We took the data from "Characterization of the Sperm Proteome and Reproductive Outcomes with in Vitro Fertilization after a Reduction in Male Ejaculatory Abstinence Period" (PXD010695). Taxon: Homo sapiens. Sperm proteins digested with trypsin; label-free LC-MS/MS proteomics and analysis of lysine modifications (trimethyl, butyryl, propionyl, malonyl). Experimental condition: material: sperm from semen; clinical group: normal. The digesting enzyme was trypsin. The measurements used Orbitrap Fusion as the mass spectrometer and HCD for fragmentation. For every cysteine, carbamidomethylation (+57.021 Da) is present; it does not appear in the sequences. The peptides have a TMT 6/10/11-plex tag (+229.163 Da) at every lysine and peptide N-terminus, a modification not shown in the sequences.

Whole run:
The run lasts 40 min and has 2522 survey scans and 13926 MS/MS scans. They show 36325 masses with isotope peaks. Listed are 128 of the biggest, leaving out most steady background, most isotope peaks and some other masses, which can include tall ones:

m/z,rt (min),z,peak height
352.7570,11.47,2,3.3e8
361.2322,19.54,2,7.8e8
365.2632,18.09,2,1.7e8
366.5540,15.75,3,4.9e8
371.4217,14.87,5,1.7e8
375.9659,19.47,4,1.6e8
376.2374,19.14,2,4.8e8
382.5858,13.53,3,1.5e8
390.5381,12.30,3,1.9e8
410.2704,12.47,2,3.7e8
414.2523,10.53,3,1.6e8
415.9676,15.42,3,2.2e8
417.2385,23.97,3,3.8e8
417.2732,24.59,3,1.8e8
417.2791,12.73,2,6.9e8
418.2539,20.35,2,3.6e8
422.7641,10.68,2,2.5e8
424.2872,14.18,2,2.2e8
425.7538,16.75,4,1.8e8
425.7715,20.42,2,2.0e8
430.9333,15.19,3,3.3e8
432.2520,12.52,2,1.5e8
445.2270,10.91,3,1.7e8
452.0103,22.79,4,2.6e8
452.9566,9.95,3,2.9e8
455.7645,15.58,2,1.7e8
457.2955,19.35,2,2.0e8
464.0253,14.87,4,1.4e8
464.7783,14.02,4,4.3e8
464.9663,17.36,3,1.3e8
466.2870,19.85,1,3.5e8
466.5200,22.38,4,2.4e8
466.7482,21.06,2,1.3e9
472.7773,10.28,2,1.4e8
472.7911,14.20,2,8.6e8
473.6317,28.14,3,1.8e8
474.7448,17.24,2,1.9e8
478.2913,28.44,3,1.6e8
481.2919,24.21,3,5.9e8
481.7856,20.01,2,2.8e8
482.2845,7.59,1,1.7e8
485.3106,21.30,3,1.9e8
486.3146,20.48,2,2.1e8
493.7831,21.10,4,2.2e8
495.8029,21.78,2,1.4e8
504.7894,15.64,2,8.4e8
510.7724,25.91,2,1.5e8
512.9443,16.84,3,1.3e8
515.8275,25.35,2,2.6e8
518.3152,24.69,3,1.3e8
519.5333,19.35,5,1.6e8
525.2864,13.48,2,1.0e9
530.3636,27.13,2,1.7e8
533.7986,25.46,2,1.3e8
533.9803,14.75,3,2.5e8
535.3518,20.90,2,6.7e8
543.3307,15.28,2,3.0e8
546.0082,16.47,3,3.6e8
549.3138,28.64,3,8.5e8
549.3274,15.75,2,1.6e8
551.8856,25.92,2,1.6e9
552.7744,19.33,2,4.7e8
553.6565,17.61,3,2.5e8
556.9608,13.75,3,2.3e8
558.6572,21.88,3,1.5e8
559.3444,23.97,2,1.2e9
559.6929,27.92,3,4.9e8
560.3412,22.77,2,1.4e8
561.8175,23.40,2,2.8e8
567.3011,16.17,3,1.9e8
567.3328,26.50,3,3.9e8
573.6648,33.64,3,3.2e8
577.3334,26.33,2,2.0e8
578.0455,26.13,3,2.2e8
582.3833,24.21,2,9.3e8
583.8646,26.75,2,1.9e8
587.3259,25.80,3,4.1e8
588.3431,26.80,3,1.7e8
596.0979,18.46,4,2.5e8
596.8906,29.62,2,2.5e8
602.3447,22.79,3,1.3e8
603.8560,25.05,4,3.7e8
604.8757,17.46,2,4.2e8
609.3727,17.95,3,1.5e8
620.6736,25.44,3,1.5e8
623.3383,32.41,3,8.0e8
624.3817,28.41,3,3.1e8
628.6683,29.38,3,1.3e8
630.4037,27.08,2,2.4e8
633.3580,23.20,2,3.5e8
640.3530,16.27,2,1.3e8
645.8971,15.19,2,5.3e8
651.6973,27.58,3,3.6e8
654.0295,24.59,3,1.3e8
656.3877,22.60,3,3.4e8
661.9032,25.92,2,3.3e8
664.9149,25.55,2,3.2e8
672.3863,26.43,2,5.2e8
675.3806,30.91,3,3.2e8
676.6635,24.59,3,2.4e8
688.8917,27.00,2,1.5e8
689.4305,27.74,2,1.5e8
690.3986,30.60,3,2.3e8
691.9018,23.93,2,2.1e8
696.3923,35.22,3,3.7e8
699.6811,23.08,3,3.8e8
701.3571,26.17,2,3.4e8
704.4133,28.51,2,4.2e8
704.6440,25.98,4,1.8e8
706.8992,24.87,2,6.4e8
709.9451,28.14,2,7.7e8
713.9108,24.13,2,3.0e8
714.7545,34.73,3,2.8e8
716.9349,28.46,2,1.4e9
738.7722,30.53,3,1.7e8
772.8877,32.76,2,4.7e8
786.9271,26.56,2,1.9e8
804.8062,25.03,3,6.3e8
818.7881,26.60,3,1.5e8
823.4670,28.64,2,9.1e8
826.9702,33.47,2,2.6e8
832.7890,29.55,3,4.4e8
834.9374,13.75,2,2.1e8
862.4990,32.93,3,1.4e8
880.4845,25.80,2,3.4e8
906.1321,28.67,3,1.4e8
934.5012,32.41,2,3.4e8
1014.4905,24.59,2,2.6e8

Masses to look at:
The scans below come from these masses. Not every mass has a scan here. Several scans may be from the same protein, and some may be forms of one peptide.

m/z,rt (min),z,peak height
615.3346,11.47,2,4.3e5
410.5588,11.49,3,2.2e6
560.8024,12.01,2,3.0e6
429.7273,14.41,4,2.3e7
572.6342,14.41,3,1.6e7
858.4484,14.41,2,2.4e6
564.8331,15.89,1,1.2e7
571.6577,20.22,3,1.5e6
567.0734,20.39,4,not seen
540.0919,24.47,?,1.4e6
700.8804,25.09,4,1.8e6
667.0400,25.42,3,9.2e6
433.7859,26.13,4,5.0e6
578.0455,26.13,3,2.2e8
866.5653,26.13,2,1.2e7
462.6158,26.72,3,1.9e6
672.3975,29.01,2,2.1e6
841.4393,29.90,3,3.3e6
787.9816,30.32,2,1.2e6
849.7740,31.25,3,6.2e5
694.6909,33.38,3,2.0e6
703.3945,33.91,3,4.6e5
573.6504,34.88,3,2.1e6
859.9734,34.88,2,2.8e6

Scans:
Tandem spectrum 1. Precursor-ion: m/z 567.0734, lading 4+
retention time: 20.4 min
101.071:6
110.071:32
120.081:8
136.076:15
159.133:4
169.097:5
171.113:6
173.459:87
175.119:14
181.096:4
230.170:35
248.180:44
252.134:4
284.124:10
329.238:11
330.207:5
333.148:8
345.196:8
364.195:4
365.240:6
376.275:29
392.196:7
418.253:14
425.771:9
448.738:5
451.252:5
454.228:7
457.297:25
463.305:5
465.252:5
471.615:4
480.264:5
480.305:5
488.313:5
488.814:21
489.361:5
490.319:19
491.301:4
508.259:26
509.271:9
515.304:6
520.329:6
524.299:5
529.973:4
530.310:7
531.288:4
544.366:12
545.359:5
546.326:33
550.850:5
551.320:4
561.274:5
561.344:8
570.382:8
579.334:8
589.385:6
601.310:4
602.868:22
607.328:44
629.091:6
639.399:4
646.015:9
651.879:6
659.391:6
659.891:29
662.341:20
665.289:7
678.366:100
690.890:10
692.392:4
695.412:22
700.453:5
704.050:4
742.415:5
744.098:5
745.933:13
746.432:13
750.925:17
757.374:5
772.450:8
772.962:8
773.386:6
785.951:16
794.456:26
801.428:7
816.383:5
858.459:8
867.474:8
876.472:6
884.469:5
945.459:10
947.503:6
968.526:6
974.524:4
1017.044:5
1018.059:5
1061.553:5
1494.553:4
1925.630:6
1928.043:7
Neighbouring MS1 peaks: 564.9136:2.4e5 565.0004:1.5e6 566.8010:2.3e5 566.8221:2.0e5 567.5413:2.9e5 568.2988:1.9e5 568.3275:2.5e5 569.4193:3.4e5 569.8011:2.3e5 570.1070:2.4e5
Fragment ions: 678.37: b4; 607.33: b3; 230.17: cleaved tag; 546.33: y5²⁺; 659.89: y7²⁺; 376.28: y1; 794.46: y10²⁺; 508.26: b2; 695.41: y8²⁺; 602.87: y6²⁺; 488.81: y4²⁺; 785.95: y10-NH3²⁺; 136.08: imm. Y; 746.43: y9²⁺ M+1; 745.93: y9²⁺; 858.46: b6-H2O; 345.20: b1; 579.33: a3; 530.31: y10³⁺ M+1; 876.47: b6; 947.50: b7; 101.07: imm. Q; 1061.55: b8; 480.26: a2; 480.31: y4-NH3²⁺; 529.97: y10³⁺; 491.30: y2
Candidates: {"DYVAPTANLDQKDK": 0.99}
Source protein: Staphylococcal nuclease domain-containing protein 1 (SND1, Q7KZF4)

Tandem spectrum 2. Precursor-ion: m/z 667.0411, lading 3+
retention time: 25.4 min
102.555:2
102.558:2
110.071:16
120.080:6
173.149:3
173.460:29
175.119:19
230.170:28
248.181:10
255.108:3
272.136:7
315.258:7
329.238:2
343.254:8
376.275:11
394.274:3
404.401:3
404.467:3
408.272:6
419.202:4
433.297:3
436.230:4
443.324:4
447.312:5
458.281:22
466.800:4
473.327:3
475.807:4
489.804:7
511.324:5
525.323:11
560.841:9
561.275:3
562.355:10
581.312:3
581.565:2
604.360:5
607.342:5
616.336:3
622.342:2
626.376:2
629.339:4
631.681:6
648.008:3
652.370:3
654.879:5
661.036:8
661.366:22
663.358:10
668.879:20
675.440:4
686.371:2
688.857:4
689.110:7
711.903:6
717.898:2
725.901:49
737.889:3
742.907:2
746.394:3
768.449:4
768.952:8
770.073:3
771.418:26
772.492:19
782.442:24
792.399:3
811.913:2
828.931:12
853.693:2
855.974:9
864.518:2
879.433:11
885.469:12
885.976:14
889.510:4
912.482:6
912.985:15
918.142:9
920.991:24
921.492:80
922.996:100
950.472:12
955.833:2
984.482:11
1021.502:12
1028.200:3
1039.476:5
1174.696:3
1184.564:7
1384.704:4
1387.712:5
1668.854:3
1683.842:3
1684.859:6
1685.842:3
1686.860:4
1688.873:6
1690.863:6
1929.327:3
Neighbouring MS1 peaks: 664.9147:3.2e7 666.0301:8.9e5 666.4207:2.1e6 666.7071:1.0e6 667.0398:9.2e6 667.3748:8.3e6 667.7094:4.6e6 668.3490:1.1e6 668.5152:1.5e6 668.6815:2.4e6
Fragment ions: 725.90: b9²⁺; 230.17: cleaved tag; 771.42: y11²⁺; 782.44: b10²⁺; 661.37: precursor-NH3³⁺; 458.28: b2; 668.88: b8²⁺; 175.12: y1; 828.93: y12²⁺; 950.47: y8; 1021.50: y9; 525.32: b5²⁺; 879.43: y7; 663.36: y5; 560.84: b6²⁺; 855.97: b11²⁺; 343.25: b1; 661.04: precursor-H2O³⁺; 1184.56: y10; 272.14: y2-NH3; 489.80: b4²⁺; 315.26: a1; 408.27: b3²⁺; 120.08: imm. F; 604.36: b7²⁺; 436.23: y3; 419.20: y3-NH3; 792.40: y6
Candidates: {"LDKYAASENIFNR": 0.99}
Source protein: Serine/threonine-protein phosphatase 4 regulatory subunit 1 (PPP4R1, Q8TF05)

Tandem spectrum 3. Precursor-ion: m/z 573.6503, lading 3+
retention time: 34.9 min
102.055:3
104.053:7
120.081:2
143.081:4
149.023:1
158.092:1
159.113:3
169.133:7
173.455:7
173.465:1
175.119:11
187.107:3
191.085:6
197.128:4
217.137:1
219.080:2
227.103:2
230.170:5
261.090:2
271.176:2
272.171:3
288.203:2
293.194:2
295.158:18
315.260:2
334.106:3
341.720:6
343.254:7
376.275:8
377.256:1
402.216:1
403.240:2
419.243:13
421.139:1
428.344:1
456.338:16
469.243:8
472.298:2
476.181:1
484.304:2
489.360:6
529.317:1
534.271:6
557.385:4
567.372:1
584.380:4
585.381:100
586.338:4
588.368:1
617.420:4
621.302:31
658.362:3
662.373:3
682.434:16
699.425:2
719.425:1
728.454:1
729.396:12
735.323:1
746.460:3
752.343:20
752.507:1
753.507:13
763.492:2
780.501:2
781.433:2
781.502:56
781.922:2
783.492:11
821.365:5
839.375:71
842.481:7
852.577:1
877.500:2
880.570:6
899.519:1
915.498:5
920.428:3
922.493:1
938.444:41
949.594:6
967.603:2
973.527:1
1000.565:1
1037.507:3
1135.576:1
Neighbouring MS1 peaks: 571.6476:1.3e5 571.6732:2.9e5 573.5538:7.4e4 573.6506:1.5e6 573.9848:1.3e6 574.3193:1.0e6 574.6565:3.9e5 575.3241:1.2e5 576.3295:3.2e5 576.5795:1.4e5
Fragment ions: 585.38: b3; 839.38: y7; 781.50: b5; 938.44: y8; 621.30: y5; 752.34: y6; 456.34: b2; 682.43: b4; 419.24: y3; 753.51: a5; 175.12: y1; 343.25: b1; 169.13: int PV-CO; 104.05: imm. M; 534.27: y4; 880.57: b6; 949.59: b7-H2O; 191.09: int SM-CO; 230.17: cleaved tag; 821.37: y7-H2O; 197.13: int PV; 557.39: a3; 187.11: int VS; 920.43: y8-H2O; 334.11: int MSD; 102.06: imm. E; 1037.51: y9; 159.11: int VS-CO; 967.60: b7; 271.18: y2-NH3; 219.08: int SM; 763.49: b5-H2O; 288.20: y2; 315.26: a1; 227.10: int EP; 158.09: y1-NH3; 402.22: y3-NH3; 421.14: int SMSD; 428.34: a2; 852.58: a6; 567.37: b3-H2O; 735.32: y6-NH3
Candidates: {"LLEPVVSMSDMLR": 0.99}
Source protein: Vacuolar protein sorting-associated protein 4B (VPS4B, O75351)

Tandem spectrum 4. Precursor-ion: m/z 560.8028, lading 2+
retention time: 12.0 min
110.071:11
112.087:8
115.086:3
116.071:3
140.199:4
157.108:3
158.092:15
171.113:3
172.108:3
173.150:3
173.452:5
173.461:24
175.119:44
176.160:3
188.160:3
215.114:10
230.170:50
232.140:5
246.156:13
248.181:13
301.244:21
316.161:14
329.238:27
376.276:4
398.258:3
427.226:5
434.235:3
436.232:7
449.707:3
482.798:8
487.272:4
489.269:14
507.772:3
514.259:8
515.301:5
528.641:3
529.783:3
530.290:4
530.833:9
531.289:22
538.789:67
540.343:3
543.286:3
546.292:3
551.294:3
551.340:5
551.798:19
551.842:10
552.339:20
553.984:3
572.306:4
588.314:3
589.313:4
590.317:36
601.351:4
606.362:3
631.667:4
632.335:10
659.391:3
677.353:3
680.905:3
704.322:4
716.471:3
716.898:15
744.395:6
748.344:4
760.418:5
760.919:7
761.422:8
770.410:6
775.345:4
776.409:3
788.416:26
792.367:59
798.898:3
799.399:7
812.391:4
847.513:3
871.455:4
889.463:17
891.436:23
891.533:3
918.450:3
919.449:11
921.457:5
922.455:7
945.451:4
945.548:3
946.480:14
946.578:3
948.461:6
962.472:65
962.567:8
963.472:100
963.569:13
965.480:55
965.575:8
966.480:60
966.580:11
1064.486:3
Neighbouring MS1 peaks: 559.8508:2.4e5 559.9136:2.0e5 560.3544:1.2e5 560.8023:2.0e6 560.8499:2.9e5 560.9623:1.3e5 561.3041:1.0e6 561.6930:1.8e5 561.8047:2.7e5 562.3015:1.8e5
Fragment ions: 792.37: y7; 230.17: cleaved tag; 175.12: y1; 590.32: b3; 329.24: b1; 788.42: b5; 531.29: y5; 301.24: a1; 551.80: precursor-H2O²⁺; 889.46: b6; 158.09: y1-NH3; 489.27: b2; 316.16: y3-NH3; 946.48: b7; 632.34: y6; 215.11: y2-NH3; 112.09: imm. R-NH3; 514.26: y5-NH3; 770.41: b5-H2O; 232.14: y2; 760.42: a5; 775.35: y7-NH3; 572.31: b3-H2O; 871.46: b6-H2O; 157.11: y1-H2O; 434.24: y4
Candidates: {"VCTPTTGR": 0.99}
Source protein: tRNA (guanine(6)-N(2))-methyltransferase THUMP3 (THUMPD3, Q9BV44)

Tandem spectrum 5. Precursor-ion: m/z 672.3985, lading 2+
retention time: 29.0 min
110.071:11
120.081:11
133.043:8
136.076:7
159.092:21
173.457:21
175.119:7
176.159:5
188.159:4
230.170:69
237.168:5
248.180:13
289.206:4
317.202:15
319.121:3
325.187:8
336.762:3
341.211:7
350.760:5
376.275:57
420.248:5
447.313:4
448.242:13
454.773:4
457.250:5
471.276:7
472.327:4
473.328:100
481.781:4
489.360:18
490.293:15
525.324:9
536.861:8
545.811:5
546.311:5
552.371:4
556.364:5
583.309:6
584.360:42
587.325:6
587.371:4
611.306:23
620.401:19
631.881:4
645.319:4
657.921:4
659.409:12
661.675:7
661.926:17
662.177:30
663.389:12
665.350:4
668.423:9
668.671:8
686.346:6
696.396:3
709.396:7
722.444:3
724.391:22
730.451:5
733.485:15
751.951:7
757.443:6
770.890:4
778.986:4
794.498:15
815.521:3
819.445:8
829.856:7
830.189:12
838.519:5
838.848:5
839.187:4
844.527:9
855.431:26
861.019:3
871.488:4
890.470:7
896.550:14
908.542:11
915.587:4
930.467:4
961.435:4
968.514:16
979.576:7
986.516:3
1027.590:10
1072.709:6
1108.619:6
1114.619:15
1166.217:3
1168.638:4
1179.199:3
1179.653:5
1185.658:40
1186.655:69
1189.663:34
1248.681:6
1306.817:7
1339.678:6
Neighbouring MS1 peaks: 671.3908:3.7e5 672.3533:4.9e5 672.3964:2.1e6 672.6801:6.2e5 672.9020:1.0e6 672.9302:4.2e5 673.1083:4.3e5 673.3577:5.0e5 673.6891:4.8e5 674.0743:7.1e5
Fragment ions: 230.17: cleaved tag; 376.28: y1; 855.43: b5; 611.31: b3; 724.39: b4; 620.40: y3; 489.36: y2; 968.51: b6; 317.20: b1; 733.49: y4; 896.55: y5; 448.24: b2; 663.39: precursor-H2O²⁺; 1027.59: y6; 136.08: imm. Y; 583.31: a3; 420.25: a2; 289.21: a1; 696.40: a4
Candidates: {"SMYLMIK": 0.99}
Source protein: Dehydrogenase/reductase SDR family member 6 (BDH2, Q9BUT1)

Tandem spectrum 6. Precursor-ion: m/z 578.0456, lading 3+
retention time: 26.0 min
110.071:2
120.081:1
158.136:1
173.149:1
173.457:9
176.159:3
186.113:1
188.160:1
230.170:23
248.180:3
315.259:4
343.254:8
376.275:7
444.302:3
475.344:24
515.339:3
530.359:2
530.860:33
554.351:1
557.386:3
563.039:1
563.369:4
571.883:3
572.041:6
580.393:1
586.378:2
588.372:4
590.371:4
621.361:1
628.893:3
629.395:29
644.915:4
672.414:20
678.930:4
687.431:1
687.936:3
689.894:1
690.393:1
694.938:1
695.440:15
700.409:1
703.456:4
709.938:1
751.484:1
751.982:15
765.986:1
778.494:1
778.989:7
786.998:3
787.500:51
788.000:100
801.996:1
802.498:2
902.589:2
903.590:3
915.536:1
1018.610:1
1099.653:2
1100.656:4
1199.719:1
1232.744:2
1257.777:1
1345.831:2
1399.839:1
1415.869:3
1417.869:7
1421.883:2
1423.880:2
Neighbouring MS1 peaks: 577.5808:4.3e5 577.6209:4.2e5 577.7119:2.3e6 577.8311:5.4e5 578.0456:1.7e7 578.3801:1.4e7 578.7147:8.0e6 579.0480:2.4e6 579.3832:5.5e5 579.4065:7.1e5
Fragment ions: 530.86: y5²⁺; 629.40: b7²⁺; 475.34: y2; 230.17: cleaved tag; 672.41: b4; 695.44: y8²⁺; 343.25: b1; 376.28: y1; 572.04: precursor-H2O³⁺; 315.26: a1; 590.37: y3; 588.37: y6²⁺; 678.93: b8²⁺; 703.46: y4; 563.37: b6-NH3²⁺; 644.92: y7²⁺; 515.34: b5²⁺; 571.88: b6²⁺; 444.30: b2; 557.39: b3; 586.38: int LDK; 1257.78: b7
Candidates: {"LTLDKLDVK": 0.99}
Source protein: Phosphoglycerate kinase 1 (PGK1, P00558)

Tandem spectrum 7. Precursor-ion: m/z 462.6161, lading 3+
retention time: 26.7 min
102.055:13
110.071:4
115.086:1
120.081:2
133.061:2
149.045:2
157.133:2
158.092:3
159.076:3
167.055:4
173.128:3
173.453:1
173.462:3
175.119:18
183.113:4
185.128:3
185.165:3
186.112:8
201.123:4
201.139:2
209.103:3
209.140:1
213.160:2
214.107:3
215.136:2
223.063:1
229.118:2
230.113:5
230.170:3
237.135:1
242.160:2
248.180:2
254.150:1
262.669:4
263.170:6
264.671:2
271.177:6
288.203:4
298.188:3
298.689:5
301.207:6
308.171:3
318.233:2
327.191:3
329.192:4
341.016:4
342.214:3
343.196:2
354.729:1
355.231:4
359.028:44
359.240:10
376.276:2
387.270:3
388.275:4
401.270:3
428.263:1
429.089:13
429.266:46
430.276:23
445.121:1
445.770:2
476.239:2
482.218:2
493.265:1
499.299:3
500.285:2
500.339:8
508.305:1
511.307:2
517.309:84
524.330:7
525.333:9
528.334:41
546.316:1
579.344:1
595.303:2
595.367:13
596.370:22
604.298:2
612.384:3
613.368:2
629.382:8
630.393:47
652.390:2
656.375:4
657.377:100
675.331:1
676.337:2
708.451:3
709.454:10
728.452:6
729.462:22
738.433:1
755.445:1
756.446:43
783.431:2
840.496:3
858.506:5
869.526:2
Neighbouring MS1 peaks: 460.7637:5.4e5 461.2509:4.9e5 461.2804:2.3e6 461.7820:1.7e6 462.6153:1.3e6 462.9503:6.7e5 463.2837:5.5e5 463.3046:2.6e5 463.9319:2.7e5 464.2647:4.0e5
Fragment ions: 657.38: b4; 517.31: y5; 630.39: y6; 429.27: b2; 756.45: b5; 528.33: b3; 430.28: y4; 729.46: y7; 175.12: y1; 102.06: imm. E; 359.24: y3; 500.34: a3; 629.38: a4; 271.18: y2-NH3; 301.21: b1; 728.45: a5; 230.11: int SAA; 858.51: y8; 288.20: y2; 183.11: int LS-H2O; 201.12: int LS; 185.17: int VL-CO; 230.17: cleaved tag; 612.38: y6-H2O; 342.21: y3-NH3; 158.09: y1-NH3; 401.27: a2; 840.50: y8-H2O; 185.13: int AL; 499.30: y5-H2O; 173.13: int LS-CO; 159.08: int SA; 500.29: y5-NH3; 157.13: int AL-CO; 869.53: b6; 343.20: int LSAA; 613.37: y6-NH3; 229.12: int VE; 511.31: b3-NH3; 213.16: int VL; 738.43: b5-H2O
Candidates: {"AQVEVLSAALR": 0.99}
Source protein: Serine/threonine-protein phosphatase 4 regulatory subunit 1 (PPP4R1, Q8TF05)

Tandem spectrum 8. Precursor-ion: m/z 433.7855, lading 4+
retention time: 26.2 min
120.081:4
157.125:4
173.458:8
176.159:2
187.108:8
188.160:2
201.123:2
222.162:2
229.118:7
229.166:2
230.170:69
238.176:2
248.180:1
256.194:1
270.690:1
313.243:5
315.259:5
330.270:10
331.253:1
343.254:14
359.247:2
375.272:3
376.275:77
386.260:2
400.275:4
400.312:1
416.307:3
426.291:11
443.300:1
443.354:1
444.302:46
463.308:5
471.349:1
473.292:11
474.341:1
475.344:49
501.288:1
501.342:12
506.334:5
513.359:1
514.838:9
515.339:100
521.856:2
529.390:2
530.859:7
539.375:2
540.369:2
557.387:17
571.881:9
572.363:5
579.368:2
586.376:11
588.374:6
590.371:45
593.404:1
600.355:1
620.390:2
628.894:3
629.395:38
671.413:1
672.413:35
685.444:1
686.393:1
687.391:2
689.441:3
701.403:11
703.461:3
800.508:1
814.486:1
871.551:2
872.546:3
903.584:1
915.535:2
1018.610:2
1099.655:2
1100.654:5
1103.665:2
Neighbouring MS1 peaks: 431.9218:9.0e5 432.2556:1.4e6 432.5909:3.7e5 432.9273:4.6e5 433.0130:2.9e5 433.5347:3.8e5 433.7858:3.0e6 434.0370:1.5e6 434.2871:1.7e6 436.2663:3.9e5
Same neutral mass as scan 6, in a different charge state and at about the same time. The peaks in common include that scan's b6²⁺, b7²⁺, y1, y2, y3, y4, y5²⁺ and y6²⁺.
Fragment ions: 515.34: b5²⁺; 376.28: y1; 230.17: cleaved tag; 475.34: y2; 444.30: b2; 590.37: y3; 629.40: b7²⁺; 672.41: b4; 557.39: b3; 343.25: b1; 426.29: b2-H2O; 586.38: int LDK; 473.29: int DK; 701.40: int DKLD; 571.88: b6²⁺; 530.86: y5²⁺; 229.12: int LD; 588.37: y6²⁺; 572.36: y3-H2O; 315.26: a1; 506.33: b5-H2O²⁺; 703.46: y4; 416.31: a2; 238.18: y2²⁺; 521.86: y5-H2O²⁺; 529.39: a3; 620.39: b7-H2O²⁺; 201.12: int LD-CO; 539.38: b3-H2O; 359.25: y1-NH3; 579.37: y6-H2O²⁺; 685.44: y4-H2O; 471.35: int KL; 443.35: int KL-CO
Candidates: {"LTLDKLDVK": 0.99}
Source protein: Phosphoglycerate kinase 1 (PGK1, P00558)

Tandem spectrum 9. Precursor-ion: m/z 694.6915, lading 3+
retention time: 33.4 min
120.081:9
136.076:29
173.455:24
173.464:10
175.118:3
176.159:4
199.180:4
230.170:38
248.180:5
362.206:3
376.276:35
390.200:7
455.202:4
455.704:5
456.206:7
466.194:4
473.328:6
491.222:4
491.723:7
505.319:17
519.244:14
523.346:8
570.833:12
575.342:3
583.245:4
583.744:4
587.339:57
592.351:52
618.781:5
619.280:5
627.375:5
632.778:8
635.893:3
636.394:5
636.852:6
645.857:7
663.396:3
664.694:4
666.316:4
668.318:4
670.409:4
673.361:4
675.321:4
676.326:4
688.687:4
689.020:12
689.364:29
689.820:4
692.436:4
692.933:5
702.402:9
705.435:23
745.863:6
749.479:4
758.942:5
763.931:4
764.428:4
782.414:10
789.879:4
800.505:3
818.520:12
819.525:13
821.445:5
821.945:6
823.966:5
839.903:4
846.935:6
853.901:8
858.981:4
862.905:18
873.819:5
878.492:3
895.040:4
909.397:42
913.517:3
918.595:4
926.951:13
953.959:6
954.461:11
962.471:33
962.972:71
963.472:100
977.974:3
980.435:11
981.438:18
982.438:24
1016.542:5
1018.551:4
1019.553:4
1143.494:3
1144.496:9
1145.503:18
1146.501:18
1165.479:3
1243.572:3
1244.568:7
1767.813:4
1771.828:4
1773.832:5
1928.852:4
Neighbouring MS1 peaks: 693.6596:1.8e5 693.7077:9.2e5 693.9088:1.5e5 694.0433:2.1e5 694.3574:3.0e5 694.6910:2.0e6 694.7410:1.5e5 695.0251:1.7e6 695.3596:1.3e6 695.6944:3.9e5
Fragment ions: -
Candidates: no peptide assigned

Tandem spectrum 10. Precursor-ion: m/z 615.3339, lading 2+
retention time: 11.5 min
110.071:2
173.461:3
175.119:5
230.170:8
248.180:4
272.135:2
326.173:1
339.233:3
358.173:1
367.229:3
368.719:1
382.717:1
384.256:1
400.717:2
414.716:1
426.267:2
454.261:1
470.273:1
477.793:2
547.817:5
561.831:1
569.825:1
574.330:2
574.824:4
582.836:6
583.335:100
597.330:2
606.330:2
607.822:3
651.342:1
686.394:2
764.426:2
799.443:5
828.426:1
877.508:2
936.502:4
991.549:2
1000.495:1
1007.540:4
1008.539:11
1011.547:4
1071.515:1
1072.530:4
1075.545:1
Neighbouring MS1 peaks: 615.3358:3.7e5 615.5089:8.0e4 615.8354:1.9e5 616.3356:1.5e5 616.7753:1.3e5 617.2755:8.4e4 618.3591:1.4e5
Fragment ions: 583.34: precursor-CH4SO²⁺; 230.17: cleaved tag; 799.44: y7-CH4SO; 175.12: y1; 339.23: a1; 367.23: b1; 764.43: b5-CH4SO; 991.55: b7-CH4SO; 110.07: imm. H; 606.33: precursor-H2O²⁺; 272.14: y2-NH3; 877.51: b6-CH4SO; 426.27: a2; 358.17: b4²⁺; 828.43: b5; 454.26: b2; 651.34: b4-CH4SO; 414.72: b5²⁺
Candidates: {"HSM[Oxidation]NILNR": 0.90}
Source protein: ATP-dependent RNA helicase DDX19A (DDX19A, Q9NUU7) (or a close relative)

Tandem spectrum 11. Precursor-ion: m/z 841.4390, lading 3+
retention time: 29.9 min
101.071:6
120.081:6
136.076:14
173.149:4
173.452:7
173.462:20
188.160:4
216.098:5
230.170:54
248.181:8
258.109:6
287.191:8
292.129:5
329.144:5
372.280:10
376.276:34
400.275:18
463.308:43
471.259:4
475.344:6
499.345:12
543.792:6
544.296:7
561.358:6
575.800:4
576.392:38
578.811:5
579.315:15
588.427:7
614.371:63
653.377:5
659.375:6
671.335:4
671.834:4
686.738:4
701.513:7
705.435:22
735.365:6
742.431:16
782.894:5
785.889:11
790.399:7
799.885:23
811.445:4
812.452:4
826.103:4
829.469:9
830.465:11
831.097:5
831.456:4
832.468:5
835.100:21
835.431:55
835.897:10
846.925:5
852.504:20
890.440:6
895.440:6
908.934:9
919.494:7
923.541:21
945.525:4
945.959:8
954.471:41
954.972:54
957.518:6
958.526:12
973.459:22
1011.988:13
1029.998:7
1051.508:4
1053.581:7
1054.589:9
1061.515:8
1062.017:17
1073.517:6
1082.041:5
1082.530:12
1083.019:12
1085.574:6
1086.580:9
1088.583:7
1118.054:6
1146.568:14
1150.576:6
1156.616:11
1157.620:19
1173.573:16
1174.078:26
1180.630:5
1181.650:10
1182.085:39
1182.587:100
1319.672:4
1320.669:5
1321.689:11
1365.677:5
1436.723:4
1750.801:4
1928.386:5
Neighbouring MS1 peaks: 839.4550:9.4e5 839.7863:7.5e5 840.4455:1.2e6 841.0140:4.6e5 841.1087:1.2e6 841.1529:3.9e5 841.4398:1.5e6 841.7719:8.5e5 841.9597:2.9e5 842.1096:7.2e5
Fragment ions: -
Candidates: unidentified

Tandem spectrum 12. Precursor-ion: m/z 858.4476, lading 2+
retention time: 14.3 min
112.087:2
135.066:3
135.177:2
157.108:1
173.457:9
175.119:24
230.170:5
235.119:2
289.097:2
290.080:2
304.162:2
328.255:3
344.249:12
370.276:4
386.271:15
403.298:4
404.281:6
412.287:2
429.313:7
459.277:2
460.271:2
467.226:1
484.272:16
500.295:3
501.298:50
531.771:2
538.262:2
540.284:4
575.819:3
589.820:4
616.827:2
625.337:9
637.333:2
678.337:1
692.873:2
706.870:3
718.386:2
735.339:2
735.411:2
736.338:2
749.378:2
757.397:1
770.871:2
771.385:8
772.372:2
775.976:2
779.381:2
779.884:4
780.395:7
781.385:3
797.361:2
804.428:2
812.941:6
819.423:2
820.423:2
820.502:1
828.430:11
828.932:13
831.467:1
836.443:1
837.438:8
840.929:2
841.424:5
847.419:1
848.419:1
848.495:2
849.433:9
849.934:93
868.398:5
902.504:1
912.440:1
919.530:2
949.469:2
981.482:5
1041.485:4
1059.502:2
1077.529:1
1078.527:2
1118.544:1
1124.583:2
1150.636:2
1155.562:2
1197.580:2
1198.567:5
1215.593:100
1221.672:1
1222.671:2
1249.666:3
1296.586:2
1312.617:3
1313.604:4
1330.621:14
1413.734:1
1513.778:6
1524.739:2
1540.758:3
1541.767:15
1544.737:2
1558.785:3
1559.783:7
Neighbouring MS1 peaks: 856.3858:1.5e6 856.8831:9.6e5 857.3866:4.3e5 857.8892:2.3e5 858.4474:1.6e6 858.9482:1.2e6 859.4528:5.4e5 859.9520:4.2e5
Fragment ions: 1215.59: y10; 849.93: precursor-NH3²⁺; 501.30: b2; 175.12: y1; 484.27: b2-NH3; 1541.77: b11; 386.27: b1; 1330.62: y11; 625.34: b9²⁺; 849.43: precursor-H2O²⁺; 771.39: b11²⁺; 1513.78: a11; 1198.57: y10-NH3; 230.17: cleaved tag; 868.40: y7; 981.48: y8; 1313.60: y11-NH3; 540.28: b7²⁺; 589.82: b8²⁺; 706.87: b10²⁺; 1249.67: b9; 1312.62: y11-H2O; 1524.74: b11-NH3; 235.12: int PH; 538.26: y4; 919.53: b6; 718.39: b4-NH3; 112.09: imm. R-NH3; 637.33: y5; 735.41: b4; 304.16: y2; 460.27: b6²⁺; 797.36: y6; 1197.58: y10-H2O; 531.77: b7-NH3²⁺; 616.83: b9-NH3²⁺; 848.50: b5; 1222.67: a9 M+1; 820.50: a5; 678.34: int PHLACV; 157.11: y1-H2O; 902.50: b6-NH3; 831.47: b5-NH3; 1221.67: a9; 467.23: y3; 1118.54: y9
Candidates: {"RDPHLACVAYER": 0.99}
Source protein: Clathrin heavy chain 1 (CLTC, Q00610) (or a close relative)

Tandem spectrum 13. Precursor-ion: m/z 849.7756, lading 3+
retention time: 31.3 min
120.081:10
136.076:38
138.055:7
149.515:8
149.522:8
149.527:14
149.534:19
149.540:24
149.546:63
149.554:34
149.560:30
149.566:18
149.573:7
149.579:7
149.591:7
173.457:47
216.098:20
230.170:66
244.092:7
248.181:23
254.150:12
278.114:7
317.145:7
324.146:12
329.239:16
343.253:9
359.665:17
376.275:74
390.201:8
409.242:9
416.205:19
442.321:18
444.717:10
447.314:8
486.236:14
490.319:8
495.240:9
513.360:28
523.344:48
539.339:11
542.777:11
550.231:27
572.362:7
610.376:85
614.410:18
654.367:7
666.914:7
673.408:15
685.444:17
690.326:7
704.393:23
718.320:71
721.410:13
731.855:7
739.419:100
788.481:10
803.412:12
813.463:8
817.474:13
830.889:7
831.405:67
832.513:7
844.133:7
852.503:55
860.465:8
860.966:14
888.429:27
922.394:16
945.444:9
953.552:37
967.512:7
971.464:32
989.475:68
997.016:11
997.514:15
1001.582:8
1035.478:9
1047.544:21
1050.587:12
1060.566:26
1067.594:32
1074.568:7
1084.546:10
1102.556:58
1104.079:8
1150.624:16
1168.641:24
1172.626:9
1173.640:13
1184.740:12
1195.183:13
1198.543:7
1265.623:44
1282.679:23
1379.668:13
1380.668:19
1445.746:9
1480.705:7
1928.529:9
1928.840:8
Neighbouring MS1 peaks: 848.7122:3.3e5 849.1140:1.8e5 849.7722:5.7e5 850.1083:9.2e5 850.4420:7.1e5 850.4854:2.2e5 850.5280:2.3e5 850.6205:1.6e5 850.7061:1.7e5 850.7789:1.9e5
Fragment ions: 739.42: y4; 610.38: y3; 376.28: y1; 718.32: b4; 989.48: b7; 831.41: b5; 230.17: cleaved tag; 1102.56: b8; 852.50: y5; 523.34: y2; 1265.62: b9; 136.08: imm. Y; 953.55: y6; 1067.59: y7; 971.46: b7-H2O; 550.23: b2; 888.43: b6; 1168.64: y8; 1282.68: y9; 216.10: int NT; 1380.67: b10 M+1; 1150.62: y8-H2O; 721.41: y4-H2O; 1379.67: b10; 803.41: a5; 120.08: imm. F; 1084.55: b8-H2O; 1445.75: y10; 390.20: b1; 278.11: int YN; 690.33: a4; 317.15: int TNT; 1480.71: b11; 1074.57: a8
Candidates: {"CCPAIGTLYNTNTLESFK": 0.99}
Source protein: Ubiquitin-like modifier-activating enzyme ATG7 (ATG7, O95352)

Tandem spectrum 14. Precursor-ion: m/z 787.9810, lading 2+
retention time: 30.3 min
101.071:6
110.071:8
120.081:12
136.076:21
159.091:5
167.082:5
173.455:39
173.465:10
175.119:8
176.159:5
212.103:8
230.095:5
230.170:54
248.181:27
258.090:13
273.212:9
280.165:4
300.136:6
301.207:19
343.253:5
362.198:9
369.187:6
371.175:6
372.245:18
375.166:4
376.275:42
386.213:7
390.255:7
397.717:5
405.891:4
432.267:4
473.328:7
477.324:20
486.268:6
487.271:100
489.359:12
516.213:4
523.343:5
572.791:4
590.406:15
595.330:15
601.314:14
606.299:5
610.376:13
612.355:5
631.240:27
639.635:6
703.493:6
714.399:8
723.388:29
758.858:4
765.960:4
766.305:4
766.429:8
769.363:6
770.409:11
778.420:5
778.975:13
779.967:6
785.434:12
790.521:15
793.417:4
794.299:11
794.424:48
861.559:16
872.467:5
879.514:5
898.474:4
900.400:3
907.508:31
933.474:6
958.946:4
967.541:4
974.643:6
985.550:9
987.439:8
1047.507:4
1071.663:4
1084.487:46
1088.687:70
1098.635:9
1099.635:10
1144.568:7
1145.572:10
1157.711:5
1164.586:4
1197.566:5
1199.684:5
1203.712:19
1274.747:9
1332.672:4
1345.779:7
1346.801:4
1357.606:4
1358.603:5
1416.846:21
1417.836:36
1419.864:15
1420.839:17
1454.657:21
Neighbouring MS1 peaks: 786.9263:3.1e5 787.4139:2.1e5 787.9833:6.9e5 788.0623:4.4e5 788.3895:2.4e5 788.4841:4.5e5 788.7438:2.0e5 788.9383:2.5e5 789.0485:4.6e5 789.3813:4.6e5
Fragment ions: 487.27: b3; 1088.69: y8; 230.17: cleaved tag; 376.28: y1; 477.32: y2; 301.21: b1; 1203.71: y9; 372.25: b2; 861.56: y6; 790.52: y5; 590.41: y3; 601.31: b4; 778.98: precursor-H2O²⁺; 785.43: b6; 1099.64: b9 M+1; 1098.64: b9; 273.21: a1; 985.55: b8; 1274.75: y10; 714.40: b5; 974.64: y7; 703.49: y4; 872.47: b7; 1199.68: b10; 1071.66: y8-NH3; 967.54: b8-H2O
Candidates: {"AAN[Deamidated]NIASLLTK": 0.99}
Source protein: tRNA (guanine(6)-N(2))-methyltransferase THUMP3 (THUMPD3, Q9BV44)

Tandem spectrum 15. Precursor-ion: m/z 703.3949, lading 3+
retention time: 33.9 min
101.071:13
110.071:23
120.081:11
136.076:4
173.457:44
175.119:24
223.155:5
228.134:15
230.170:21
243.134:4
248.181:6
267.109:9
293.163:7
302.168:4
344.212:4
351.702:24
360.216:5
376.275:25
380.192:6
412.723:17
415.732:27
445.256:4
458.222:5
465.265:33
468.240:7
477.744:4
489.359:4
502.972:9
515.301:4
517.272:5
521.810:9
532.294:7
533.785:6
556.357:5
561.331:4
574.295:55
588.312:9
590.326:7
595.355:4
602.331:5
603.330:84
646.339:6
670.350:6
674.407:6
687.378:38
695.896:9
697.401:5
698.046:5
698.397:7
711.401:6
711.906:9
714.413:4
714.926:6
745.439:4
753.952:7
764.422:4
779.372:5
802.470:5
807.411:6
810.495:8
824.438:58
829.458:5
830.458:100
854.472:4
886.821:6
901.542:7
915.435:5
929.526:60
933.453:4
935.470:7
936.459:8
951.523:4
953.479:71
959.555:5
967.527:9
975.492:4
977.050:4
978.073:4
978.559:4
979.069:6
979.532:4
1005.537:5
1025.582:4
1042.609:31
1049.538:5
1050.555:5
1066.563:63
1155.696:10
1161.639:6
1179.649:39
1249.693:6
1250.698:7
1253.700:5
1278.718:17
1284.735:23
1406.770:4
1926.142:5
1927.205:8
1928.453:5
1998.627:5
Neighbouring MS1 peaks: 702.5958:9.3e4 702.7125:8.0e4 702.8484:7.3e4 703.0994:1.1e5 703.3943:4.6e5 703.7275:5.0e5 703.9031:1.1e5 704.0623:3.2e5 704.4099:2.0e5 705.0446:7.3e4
Fragment ions: 830.46: b6; 603.33: b4; 953.48: y8; 1066.56: y9; 929.53: b7; 824.44: y7; 574.30: y5; 1179.65: y10; 687.38: y6; 1042.61: b8; 175.12: y1; 1284.74: b10; 110.07: imm. H; 230.17: cleaved tag; 412.72: y7²⁺; 1278.72: y11; 228.13: int VQ; 101.07: imm. Q; 1155.70: b9; 711.91: b11²⁺ M+1; 267.11: int EH; 967.53: b16²⁺; 936.46: y8-NH3; 935.47: y8-H2O; 468.24: y8-H2O²⁺; 590.33: y10²⁺; 532.29: b3; 670.35: y6-NH3; 533.79: y9²⁺; 711.40: b11²⁺; 807.41: y7-NH3; 380.19: int IEH; 1161.64: y10-H2O; 517.27: y4; 1049.54: y9-NH3; 1406.77: y12; 344.21: b1; 243.13: int IE; 445.26: b2; 1025.58: b8-NH3
Candidates: {"NTSAVQVLIEHIGNLDR": 0.99}
Source protein: Clathrin heavy chain 1 (CLTC, Q00610)

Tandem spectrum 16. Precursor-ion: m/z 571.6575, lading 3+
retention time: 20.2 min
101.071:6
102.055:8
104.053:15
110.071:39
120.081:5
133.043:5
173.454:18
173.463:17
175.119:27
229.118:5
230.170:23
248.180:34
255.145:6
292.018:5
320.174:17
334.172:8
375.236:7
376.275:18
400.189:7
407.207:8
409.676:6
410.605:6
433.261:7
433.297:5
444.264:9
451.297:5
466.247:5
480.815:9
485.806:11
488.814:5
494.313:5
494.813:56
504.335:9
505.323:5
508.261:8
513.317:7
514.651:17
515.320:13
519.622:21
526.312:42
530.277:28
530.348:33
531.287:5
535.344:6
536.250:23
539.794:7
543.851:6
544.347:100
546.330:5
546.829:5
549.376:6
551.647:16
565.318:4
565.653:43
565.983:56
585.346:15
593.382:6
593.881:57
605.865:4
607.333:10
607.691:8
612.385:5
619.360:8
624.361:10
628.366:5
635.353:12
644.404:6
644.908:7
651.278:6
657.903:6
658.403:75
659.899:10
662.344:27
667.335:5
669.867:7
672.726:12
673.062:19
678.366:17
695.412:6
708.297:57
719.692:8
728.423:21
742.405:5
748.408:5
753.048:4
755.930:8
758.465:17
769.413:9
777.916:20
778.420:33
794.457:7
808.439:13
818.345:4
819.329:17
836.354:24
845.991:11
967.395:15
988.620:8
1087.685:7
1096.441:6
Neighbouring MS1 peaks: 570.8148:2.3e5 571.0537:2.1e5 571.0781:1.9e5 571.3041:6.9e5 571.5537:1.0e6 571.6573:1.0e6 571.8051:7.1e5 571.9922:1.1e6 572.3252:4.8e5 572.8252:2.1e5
Fragment ions: -
Candidates: no reliable match

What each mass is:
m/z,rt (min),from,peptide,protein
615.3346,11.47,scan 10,HSM[Oxidation]NILNR,DDX19A (or a close relative)
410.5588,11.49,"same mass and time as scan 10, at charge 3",HSM[Oxidation]NILNR,DDX19A (or a close relative)
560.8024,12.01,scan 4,VCTPTTGR,THUMPD3
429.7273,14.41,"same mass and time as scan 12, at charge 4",RDPHLACVAYER,CLTC (or a close relative)
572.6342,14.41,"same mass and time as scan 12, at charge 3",RDPHLACVAYER,CLTC (or a close relative)
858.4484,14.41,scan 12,RDPHLACVAYER,CLTC (or a close relative)
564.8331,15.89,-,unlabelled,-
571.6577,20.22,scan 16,unlabelled,-
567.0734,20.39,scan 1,DYVAPTANLDQKDK,SND1
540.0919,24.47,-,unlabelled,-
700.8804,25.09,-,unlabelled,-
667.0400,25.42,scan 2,LDKYAASENIFNR,PPP4R1
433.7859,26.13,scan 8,LTLDKLDVK,PGK1
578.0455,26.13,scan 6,LTLDKLDVK,PGK1
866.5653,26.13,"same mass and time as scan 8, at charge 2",LTLDKLDVK,PGK1
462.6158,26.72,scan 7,AQVEVLSAALR,PPP4R1
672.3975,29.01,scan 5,SMYLMIK,BDH2
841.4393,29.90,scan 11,unlabelled,-
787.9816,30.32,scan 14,AAN[Deamidated]NIASLLTK,THUMPD3
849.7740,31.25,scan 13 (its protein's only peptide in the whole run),CCPAIGTLYNTNTLESFK,ATG7 (rests on one peptide)
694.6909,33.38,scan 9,unlabelled,-
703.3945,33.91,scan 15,NTSAVQVLIEHIGNLDR,CLTC
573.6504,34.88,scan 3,LLEPVVSMSDMLR,VPS4B
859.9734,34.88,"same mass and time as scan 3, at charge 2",LLEPVVSMSDMLR,VPS4B

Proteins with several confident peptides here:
- Scans 2 and 7: 2 peptides of Serine/threonine-protein phosphatase 4 regulatory subunit 1 (PPP4R1, Q8TF05). These scans cover residues 51-63 and 525-535 of its 950 residues.
- Scans 4 and 14: 2 peptides of tRNA (guanine(6)-N(2))-methyltransferase THUMP3 (THUMPD3, Q9BV44). These scans cover residues 359-369 and 433-440 of its 507 residues.
- Scans 12 and 15: 2 peptides of Clathrin heavy chain 1 (CLTC, Q00610). These scans cover residues 912-923 and 1078-1094 of its 1675 residues. 1 of the peptides could also come from a close relative.